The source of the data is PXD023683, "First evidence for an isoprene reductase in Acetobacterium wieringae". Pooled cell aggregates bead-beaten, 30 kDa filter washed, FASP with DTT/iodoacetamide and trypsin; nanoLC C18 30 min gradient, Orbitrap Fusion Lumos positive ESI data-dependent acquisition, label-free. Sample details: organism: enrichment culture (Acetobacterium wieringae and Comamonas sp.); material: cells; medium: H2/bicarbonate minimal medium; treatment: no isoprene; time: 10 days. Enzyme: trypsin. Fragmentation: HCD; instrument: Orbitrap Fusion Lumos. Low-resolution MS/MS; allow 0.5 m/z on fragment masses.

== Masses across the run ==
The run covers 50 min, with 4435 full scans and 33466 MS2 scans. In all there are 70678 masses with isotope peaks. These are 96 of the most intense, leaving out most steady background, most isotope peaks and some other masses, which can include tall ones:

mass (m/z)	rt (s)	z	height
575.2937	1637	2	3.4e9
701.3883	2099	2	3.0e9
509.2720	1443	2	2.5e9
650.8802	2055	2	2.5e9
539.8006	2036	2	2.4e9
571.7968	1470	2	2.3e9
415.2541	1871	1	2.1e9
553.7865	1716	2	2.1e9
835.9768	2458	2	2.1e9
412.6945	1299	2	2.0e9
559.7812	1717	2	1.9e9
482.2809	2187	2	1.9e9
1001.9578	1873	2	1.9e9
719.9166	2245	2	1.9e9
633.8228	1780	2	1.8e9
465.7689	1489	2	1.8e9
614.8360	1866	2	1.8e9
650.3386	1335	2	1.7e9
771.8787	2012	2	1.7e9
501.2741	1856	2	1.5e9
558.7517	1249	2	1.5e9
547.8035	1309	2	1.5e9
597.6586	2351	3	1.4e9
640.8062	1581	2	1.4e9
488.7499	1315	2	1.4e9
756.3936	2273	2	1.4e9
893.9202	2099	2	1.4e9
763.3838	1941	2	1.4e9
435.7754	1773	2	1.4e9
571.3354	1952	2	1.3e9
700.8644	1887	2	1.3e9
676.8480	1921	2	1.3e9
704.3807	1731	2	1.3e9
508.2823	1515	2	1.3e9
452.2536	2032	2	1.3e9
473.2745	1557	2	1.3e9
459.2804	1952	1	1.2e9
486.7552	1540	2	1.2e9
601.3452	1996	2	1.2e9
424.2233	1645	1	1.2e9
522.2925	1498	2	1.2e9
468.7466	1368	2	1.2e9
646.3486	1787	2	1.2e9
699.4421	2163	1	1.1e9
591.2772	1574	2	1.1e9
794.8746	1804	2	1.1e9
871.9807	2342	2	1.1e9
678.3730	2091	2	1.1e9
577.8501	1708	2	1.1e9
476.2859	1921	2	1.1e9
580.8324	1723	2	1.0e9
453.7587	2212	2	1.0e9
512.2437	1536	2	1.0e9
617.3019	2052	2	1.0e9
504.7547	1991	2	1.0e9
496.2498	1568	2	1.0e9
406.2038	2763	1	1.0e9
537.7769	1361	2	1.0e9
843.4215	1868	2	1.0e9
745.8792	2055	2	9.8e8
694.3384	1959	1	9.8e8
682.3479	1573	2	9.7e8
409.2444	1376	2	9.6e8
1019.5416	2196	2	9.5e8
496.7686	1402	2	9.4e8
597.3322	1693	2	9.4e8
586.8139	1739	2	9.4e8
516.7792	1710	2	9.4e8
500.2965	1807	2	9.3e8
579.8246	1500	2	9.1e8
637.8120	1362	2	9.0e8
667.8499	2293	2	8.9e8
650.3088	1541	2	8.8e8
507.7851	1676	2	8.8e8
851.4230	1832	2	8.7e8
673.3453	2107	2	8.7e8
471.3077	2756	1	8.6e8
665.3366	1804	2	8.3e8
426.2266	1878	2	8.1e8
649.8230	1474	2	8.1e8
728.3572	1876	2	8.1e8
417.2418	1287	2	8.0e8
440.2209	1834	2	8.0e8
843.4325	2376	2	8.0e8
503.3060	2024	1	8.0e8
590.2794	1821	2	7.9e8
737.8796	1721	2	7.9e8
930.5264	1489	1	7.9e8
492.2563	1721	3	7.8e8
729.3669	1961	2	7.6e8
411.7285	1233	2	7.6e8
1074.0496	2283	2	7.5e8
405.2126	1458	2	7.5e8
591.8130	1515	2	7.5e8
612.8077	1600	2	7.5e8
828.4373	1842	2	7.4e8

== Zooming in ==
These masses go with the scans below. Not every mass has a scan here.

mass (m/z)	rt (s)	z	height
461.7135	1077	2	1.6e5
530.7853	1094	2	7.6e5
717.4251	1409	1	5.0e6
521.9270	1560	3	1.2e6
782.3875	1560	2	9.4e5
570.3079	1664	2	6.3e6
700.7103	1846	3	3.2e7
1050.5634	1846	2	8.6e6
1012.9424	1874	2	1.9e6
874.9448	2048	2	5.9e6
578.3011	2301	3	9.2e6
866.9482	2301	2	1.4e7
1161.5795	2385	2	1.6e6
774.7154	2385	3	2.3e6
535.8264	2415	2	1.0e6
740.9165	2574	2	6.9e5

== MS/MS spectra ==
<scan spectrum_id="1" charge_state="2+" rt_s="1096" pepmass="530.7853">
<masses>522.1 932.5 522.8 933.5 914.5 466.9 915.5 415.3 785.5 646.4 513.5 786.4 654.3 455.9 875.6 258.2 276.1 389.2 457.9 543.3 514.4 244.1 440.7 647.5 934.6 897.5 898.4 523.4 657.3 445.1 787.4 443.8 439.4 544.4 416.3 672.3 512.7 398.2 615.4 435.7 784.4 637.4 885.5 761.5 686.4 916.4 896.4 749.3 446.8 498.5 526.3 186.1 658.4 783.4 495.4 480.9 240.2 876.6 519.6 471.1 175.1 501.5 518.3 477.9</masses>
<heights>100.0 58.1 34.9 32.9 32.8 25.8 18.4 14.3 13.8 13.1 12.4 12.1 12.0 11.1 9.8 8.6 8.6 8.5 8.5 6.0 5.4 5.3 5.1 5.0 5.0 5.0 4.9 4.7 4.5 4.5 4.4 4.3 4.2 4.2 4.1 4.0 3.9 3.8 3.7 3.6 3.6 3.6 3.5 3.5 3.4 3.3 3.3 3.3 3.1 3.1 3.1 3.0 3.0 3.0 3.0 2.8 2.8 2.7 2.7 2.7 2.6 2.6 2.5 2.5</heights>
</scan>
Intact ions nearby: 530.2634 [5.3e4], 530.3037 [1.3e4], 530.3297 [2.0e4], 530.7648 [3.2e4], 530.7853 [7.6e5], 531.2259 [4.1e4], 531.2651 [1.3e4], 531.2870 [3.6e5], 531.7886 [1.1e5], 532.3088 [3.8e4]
Fragment annotation: 522.1: prec-H2O^2 | 932.5: y8 | 933.5: y8+i | 914.5: b8 | 466.9: y8^2 | 415.3: b4 | 785.5: b7 | 646.4: y5 | 654.3: b6-H2O | 875.6: y7 | 258.2: y2-H2O | 276.1: y2 | 389.2: y3 | 457.9: b8^2 or y8-H2O^2 | 543.3: b5 | 647.5: y5+i | 897.5: b8-NH3 | 416.3: b4+i | 672.3: b6 | 398.2: b4-NH3 | 761.5: y6 | 896.4: b8-H2O | 526.3: b5-NH3 | 186.1: b2 | 876.6: y7+i | 518.3: y4
Putative IDs: {"KGNDKELEK": 0.99}

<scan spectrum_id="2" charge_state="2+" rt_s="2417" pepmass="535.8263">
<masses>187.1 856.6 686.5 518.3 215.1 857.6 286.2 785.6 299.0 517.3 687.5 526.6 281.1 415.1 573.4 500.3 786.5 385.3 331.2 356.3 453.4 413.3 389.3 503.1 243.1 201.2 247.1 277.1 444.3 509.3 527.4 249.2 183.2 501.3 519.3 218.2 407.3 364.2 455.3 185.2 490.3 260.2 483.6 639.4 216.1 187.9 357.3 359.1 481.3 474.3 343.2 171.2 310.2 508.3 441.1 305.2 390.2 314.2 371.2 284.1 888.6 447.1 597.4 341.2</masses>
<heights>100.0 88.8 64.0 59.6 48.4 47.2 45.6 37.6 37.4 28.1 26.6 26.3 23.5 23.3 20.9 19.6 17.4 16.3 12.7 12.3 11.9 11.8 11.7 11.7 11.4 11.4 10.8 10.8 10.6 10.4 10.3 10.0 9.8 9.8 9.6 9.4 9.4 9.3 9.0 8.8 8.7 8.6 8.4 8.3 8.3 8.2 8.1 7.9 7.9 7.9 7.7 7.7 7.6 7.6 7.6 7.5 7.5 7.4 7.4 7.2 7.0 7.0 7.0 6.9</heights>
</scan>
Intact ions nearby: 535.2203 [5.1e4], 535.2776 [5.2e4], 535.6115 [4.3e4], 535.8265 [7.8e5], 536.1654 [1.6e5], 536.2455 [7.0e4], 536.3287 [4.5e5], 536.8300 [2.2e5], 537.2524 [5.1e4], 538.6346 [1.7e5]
Fragment annotation: 187.1: a2 | 856.6: y8 | 686.5: y6 | 215.1: b2 | 857.6: y8+i | 286.2: b3 | 785.6: y7 | 687.5: y6+i | 573.4: y5 | 786.5: y7+i | 385.3: b4 | 331.2: y3 | 201.2: y2-NH3 | 444.3: y4 | 218.2: y2 | 481.3: b5-NH3 | 314.2: y3-NH3
Putative IDs: {"DVAVIELLAK": 0.99}

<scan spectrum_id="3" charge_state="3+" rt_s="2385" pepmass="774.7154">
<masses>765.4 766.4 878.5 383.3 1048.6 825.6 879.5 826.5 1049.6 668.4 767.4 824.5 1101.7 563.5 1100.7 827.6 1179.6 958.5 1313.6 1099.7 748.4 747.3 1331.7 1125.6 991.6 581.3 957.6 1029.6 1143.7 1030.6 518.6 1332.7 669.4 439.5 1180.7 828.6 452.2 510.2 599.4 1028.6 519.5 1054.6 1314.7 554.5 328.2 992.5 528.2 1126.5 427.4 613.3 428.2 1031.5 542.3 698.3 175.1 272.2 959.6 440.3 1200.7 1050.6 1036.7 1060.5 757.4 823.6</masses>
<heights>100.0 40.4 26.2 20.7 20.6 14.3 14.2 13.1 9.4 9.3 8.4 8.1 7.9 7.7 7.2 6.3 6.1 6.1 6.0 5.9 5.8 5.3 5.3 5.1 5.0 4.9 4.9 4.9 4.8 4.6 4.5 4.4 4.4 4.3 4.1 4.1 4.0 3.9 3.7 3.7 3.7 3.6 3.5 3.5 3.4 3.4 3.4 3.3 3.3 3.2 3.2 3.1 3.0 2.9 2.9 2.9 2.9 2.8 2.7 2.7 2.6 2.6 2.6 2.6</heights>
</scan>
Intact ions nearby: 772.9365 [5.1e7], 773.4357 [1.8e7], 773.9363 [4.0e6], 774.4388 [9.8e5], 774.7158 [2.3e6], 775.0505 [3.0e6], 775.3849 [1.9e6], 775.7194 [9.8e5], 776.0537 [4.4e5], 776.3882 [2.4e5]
Fragment annotation: 765.4: y6 | 766.4: y6+i | 878.5: y7 | 383.3: y6^2 | 1048.6: y9 | 879.5: y7+i | 1049.6: y9+i | 668.4: y5 | 1179.6: y10 | 1313.6: b14-H2O | 748.4: y6-NH3 | 1331.7: b14 | 1125.6: b12-H2O | 991.6: y8 | 1143.7: b12 | 1332.7: b14+i | 1180.7: y10+i | 452.2: y3 | 599.4: b6 | 1054.6: b11-H2O | 1314.7: b14-H2O+i | 992.5: y8+i | 1126.5: b12-H2O+i | 698.3: b7 | 175.1: y1 | 272.2: b3
Putative IDs: {"LGTPMVVDATSAMGILPSENYR": 0.90}

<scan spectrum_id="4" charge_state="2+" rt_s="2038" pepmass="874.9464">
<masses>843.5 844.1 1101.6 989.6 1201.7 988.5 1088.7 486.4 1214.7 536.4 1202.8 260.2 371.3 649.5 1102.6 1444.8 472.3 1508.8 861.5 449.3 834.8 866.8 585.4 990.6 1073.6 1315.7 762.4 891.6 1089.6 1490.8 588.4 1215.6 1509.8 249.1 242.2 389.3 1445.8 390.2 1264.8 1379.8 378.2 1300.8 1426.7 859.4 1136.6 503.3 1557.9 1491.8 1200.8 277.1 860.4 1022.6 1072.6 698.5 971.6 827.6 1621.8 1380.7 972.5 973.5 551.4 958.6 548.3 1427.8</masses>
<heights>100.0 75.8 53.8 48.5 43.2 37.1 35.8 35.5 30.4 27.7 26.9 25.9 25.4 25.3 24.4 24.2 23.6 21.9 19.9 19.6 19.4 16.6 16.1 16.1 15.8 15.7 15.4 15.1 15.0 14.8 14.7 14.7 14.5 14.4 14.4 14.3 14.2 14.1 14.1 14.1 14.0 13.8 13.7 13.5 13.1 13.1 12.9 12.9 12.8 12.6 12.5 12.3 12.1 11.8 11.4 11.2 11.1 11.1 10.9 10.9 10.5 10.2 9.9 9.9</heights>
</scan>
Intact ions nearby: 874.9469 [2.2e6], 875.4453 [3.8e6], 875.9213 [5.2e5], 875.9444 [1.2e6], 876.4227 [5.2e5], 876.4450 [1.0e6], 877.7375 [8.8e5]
Fragment annotation: 843.5: y9-H2O | 989.6: y10 | 1201.7: y12 | 1088.7: y11 | 486.4: y10-H2O^2 | 1214.7: b12-H2O | 1202.8: y12+i | 861.5: y9 | 449.3: b4 | 990.6: y10+i | 1089.6: y11+i | 588.4: y6 | 249.1: b2 | 378.2: b3 | 1300.8: y13 | 1557.9: b16-NH3 | 971.6: y10-H2O | 548.3: b5
Putative IDs: {"TM[+15.9949]EAVLVQSADAISAAR": 0.99}

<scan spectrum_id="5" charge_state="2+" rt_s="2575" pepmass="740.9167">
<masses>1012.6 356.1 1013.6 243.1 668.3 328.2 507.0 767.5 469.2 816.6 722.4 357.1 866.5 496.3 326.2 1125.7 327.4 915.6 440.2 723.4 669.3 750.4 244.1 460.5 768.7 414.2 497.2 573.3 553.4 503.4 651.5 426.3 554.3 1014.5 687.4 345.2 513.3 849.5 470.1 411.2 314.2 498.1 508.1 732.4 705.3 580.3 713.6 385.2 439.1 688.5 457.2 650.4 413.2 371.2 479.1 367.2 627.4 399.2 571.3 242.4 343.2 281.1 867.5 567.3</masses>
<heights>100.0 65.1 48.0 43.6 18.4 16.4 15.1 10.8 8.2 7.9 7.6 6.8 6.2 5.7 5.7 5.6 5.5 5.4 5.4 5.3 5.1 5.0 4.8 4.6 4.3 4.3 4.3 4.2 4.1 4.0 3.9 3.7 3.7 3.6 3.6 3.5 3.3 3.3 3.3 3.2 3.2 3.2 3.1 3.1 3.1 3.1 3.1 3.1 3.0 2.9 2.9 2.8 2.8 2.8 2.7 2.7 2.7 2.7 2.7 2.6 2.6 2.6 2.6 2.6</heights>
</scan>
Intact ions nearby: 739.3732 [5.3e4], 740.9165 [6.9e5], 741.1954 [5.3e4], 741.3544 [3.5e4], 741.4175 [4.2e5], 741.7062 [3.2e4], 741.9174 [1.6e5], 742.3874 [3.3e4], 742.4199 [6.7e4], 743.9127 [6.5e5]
Fragment annotation: 1012.6: y9 | 356.1: b3 | 1013.6: y9+i | 243.1: b2 | 328.2: a3 | 507.0: y9^2 | 469.2: b4 | 816.6: y7 | 357.1: b3+i | 1125.7: y10 | 915.6: y8 | 687.4: y6 | 470.1: b4+i
Putative IDs: {"[+42.0106]-AELIPVENLDVVK": 0.99}

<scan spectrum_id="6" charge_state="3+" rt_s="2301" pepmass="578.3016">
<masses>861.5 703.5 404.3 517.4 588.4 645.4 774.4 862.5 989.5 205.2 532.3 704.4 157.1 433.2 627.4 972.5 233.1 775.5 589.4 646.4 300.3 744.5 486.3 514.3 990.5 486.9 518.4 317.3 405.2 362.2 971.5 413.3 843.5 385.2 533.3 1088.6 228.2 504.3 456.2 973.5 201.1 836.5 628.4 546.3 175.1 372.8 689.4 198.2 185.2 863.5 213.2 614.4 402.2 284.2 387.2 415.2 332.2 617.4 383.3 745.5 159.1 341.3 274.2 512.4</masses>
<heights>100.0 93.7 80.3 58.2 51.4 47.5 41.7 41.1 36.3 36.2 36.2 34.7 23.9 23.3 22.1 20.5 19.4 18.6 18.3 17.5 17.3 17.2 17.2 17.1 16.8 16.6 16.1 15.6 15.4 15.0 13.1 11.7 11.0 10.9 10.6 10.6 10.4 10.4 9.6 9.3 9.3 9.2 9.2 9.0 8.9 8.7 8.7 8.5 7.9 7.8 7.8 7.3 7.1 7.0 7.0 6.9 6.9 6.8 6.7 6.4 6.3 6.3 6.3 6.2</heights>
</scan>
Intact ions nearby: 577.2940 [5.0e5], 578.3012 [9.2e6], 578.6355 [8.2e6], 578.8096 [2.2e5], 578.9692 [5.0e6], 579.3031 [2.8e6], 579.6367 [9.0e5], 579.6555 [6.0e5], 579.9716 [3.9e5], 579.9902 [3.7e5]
Relative to scan 4, this peptide measures about 16.00 Da lighter. Shared peaks include scan 4's y6, y9, y10 and y11. Moved by the same mass: scan 4's b2 to 233.1, b3 to 362.2, b4 to 433.2, b5 to 532.3.
Fragment annotation: 861.5: y9 | 703.5: y7 | 404.3: y4 | 517.4: y5 | 588.4: y6 | 645.4: b6 | 774.4: y8 | 862.5: y9+i | 989.5: y10 | 205.2: a2 | 532.3: b5 | 704.4: y7+i | 157.1: y1-H2O | 433.2: b4 | 627.4: b6-H2O | 972.5: y10-NH3 | 233.1: b2 | 775.5: y8+i | 589.4: y6+i | 646.4: b6+i | 300.3: y3-NH3 | 744.5: b7 | 486.3: y10-H2O^2 | 514.3: b5-H2O | 990.5: y10+i | 518.4: y5+i | 317.3: y3 | 405.2: y4+i | 362.2: b3 | 971.5: y10-H2O | 843.5: y9-H2O | 533.3: b5+i | 1088.6: y11 | 228.2: y2-H2O | 504.3: a5 | 973.5: y10-NH3+i | 628.4: b6-H2O+i | 175.1: y1 | 372.8: b7^2 | 387.2: y4-NH3 | 415.2: b4-H2O | 617.4: a6 | 745.5: b7+i | 159.1: y3^2
Putative IDs: {"TMEAVLVQSADAISAAR": 0.99}

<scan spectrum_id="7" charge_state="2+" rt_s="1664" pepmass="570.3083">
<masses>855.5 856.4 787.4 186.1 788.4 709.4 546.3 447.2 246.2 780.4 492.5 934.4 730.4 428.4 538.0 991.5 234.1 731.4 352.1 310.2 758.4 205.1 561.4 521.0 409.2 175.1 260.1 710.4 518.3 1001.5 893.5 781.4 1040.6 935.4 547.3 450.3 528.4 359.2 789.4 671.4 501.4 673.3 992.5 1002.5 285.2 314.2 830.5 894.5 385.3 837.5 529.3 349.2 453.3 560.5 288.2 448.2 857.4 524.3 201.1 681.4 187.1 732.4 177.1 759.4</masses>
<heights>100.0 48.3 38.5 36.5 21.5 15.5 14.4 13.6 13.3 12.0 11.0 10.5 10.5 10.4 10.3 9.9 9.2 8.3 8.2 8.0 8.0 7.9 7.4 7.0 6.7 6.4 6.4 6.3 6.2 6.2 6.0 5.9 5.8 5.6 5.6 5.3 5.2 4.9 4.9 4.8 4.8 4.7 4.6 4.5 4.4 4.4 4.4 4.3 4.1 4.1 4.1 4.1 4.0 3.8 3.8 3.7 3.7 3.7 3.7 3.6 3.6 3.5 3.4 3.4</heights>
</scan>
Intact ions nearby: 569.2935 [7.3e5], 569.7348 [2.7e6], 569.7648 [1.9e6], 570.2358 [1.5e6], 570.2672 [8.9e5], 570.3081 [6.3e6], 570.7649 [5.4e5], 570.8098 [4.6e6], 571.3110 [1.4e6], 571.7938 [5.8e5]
Fragment annotation: 855.5: y7 | 856.4: y7+i | 492.5: y8^2 | 428.4: y7^2 | 310.2: y2 | 758.4: y6 | 561.4: prec-H2O^2 | 409.2: y3 | 1040.6: y9 | 671.4: y5 | 285.2: b3 | 830.5: b8 | 837.5: y7-H2O | 524.3: y4 | 759.4: y6+i
Putative IDs: {"VGKPSFDVYK": 0.99}

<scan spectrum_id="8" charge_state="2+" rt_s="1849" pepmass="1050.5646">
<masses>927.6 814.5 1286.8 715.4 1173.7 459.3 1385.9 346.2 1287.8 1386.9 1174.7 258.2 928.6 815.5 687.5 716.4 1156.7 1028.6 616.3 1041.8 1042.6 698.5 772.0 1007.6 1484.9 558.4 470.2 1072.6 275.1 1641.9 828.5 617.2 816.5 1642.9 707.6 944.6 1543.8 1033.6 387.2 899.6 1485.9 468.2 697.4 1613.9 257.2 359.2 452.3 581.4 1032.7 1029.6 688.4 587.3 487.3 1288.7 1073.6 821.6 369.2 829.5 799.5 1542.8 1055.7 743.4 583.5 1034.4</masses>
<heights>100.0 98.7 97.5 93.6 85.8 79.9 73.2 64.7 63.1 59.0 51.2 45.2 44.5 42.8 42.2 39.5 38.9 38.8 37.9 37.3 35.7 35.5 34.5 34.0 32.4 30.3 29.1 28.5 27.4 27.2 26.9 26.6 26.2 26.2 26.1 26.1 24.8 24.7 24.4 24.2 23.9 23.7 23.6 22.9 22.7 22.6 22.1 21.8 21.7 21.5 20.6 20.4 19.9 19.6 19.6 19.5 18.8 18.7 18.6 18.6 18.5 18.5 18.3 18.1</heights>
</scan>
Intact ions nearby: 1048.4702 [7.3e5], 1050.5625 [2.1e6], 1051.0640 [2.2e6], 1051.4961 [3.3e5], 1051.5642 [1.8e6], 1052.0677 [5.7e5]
Fragment annotation: 927.6: b8 | 814.5: b7 | 1286.8: y11 | 715.4: b6 | 1173.7: y10 | 459.3: y4 | 1385.9: y12 | 346.2: y3 | 1287.8: y11+i | 1386.9: y12+i | 1174.7: y10+i | 258.2: y2-NH3 | 928.6: b8+i | 815.5: b7+i | 687.5: y6 | 716.4: b6+i | 1156.7: b10 | 1028.6: b9 | 616.3: b5 | 1041.8: prec-H2O^2 | 698.5: b6-NH3 or b12-H2O^2 | 772.0: b13^2 | 1484.9: y13 | 558.4: y5 | 470.2: b4-NH3 | 1072.6: y9 | 275.1: y2 | 1641.9: b14 | 816.5: y7 | 1642.9: b14+i | 707.6: b12^2 | 944.6: y8 | 899.6: a8 | 1485.9: y13+i | 697.4: b6-H2O | 1613.9: y14 | 257.2: y2-H2O | 359.2: b3 | 1029.6: b9+i | 688.4: y6+i | 587.3: y10^2 | 487.3: b4 | 1073.6: y9+i | 821.6: b14^2 | 799.5: y7-NH3 | 1542.8: b13 | 1055.7: y9-NH3
Putative IDs: {"KTEQEVVLTQQEEVLAQK": 0.99}

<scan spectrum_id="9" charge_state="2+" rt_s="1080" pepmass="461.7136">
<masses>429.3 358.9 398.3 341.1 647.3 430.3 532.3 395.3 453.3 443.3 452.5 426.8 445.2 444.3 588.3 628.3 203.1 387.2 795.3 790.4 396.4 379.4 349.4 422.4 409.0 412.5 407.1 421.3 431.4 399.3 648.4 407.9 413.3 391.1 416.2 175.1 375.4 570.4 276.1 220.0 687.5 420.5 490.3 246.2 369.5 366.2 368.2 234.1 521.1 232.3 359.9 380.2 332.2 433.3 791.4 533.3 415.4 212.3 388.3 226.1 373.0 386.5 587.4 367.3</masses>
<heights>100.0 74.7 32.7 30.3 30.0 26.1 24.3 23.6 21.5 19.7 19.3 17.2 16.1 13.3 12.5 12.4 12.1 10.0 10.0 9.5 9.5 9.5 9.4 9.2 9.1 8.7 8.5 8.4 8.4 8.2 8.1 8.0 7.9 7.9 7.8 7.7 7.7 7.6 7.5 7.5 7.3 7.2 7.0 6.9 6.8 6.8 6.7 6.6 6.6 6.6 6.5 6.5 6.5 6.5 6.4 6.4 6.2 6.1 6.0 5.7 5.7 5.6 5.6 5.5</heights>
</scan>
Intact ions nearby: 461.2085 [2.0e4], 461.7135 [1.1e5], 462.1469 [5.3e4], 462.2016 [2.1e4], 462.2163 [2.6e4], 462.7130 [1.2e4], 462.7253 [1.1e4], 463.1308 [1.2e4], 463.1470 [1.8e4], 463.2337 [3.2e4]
Fragment annotation: 647.3: y5 | 532.3: y4 | 395.3: y3 | 648.4: y5+i | 391.1: b3 | 175.1: y1 | 276.1: b2 | 232.3: y2 | 533.3: y4+i
Putative IDs: {"M[+15.9949]KDHYGR": 0.90}

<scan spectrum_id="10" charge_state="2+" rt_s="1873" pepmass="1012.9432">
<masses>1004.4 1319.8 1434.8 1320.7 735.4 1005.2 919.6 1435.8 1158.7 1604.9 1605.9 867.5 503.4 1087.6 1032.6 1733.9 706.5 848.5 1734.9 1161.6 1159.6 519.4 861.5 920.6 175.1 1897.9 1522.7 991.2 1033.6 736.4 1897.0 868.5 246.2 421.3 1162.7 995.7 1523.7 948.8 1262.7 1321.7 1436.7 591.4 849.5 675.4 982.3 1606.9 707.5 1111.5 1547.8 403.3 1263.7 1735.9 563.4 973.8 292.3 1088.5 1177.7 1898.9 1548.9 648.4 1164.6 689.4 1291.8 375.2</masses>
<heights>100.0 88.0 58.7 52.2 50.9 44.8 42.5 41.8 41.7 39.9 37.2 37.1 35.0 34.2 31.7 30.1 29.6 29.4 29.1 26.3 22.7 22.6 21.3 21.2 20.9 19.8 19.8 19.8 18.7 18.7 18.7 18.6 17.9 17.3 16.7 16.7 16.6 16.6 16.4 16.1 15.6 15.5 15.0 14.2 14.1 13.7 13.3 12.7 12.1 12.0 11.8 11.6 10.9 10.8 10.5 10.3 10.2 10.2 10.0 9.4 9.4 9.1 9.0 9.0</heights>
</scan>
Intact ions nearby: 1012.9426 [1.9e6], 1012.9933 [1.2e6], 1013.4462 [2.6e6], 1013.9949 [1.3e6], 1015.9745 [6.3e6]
Fragment annotation: 1004.4: prec-H2O^2 | 1158.7: y10 | 867.5: b8 | 503.4: y4 | 1087.6: y9 | 1159.6: y10+i | 861.5: y7 | 175.1: y1 | 1522.7: b14 | 868.5: b8+i | 246.2: y2 | 1523.7: y13 | 948.8: y17^2 | 675.4: y6 | 1088.5: y9+i | 1164.6: b11 | 375.2: y3
Putative IDs: {"EAVTTVEDAPEWGDQEAR plus a sodium ion in place of a proton (+21.982 Da), site not determined": 0.90}

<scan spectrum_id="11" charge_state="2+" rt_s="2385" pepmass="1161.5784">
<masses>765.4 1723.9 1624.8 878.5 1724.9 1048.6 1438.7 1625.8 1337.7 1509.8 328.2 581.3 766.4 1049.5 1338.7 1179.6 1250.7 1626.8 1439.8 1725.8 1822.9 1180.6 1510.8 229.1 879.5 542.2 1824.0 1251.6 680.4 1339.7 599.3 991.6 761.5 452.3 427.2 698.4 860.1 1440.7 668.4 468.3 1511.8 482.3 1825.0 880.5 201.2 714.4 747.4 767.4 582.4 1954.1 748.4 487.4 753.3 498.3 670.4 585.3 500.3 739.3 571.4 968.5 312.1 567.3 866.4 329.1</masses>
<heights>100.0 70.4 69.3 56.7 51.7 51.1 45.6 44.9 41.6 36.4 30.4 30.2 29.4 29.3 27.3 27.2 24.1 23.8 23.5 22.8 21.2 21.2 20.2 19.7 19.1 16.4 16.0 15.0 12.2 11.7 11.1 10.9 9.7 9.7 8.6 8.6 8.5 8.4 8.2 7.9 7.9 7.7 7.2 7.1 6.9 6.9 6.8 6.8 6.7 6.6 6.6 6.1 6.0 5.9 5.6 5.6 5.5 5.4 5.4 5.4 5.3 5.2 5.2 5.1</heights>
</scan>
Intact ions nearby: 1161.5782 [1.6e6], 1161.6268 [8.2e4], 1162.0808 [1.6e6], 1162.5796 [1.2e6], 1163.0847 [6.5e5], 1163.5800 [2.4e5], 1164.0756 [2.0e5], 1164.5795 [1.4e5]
The same neutral mass as scan 3, at another charge and at about the same time. Shared peaks include that scan's b7, y3, y5, y6, y7, y8, y9 and y10.
Fragment annotation: 765.4: y6 | 1723.9: y16 | 1624.8: y15 | 878.5: y7 | 1724.9: y16+i | 1048.6: y9 | 1438.7: y13 | 1625.8: y15+i | 1337.7: y12 | 1509.8: y14 | 581.3: y4 | 766.4: y6+i | 1049.5: y9+i | 1338.7: y12+i | 1179.6: y10 | 1250.7: y11 | 1439.8: y13+i | 1822.9: y17 | 1180.6: y10+i | 1510.8: y14+i | 879.5: y7+i | 1824.0: y17+i | 1251.6: y11+i | 680.4: b7-H2O | 599.3: b6 | 991.6: y8 | 452.3: y3 | 698.4: b7 | 668.4: y5 | 482.3: b5-H2O | 747.4: y6-H2O | 582.4: y4+i | 1954.1: y18 | 670.4: a7 | 500.3: b5 | 571.4: a6 | 866.4: b9-H2O
Putative IDs: {"LGTPMVVDATSAMGILPSENYR": 0.99}

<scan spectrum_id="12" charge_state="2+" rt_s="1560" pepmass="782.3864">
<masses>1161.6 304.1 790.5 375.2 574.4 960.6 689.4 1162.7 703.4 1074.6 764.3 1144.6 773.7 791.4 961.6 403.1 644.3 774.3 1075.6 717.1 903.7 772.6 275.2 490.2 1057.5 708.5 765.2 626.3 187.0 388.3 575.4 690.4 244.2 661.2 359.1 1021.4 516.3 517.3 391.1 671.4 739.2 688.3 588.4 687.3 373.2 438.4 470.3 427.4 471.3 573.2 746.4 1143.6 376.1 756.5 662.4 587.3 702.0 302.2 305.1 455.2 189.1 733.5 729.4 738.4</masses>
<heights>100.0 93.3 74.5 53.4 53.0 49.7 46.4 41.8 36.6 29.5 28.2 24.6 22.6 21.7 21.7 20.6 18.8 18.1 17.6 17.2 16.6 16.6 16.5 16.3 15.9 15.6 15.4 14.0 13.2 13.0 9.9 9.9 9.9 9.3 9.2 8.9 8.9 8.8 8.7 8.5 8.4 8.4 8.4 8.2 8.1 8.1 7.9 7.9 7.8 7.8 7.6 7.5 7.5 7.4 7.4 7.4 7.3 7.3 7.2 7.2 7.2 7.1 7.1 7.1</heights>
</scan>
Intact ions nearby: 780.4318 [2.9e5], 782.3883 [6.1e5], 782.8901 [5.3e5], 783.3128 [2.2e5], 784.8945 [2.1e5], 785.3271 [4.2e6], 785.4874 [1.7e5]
Fragment annotation: 1161.6: y11 | 304.1: b3 | 790.5: y7 | 375.2: a4 | 574.4: y5 | 960.6: y9 | 689.4: y6 | 1162.7: y11+i | 1074.6: y10 | 1144.6: y11-NH3 | 773.7: prec-H2O^2 | 791.4: y7+i | 961.6: y9+i | 403.1: b4 | 644.3: b7-NH3 | 774.3: b8 | 1075.6: y10+i | 717.1: y14^2 | 903.7: y8 | 275.2: y2 | 490.2: b5 | 388.3: y3 | 575.4: y5+i | 690.4: y6+i | 661.2: b7 | 671.4: y6-H2O | 688.3: y13^2 | 746.4: a8 | 1143.6: y11-H2O | 756.5: b8-H2O | 587.3: b6-NH3 | 189.1: b2
Putative IDs: {"MGDVSNGITN[+0.9840]GEIKK": 0.98}

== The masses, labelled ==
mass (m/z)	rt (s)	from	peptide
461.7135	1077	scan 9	M[+15.9949]KDHYGR
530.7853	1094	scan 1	KGNDKELEK
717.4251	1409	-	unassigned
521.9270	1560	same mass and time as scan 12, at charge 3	MGDVSNGITN[+0.9840]GEIKK
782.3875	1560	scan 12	MGDVSNGITN[+0.9840]GEIKK
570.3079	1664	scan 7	VGKPSFDVYK
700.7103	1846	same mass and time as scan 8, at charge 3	KTEQEVVLTQQEEVLAQK
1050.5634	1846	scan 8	KTEQEVVLTQQEEVLAQK
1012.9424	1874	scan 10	EAVTTVEDAPEWGDQEAR with a sodium ion in place of a proton (+21.982 Da); the site is not settled
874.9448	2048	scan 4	TM[+15.9949]EAVLVQSADAISAAR
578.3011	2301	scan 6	TMEAVLVQSADAISAAR
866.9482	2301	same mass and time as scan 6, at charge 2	TMEAVLVQSADAISAAR
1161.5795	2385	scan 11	LGTPMVVDATSAMGILPSENYR
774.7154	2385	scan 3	LGTPMVVDATSAMGILPSENYR
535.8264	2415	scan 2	DVAVIELLAK
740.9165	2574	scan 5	[+42.0106]-AELIPVENLDVVK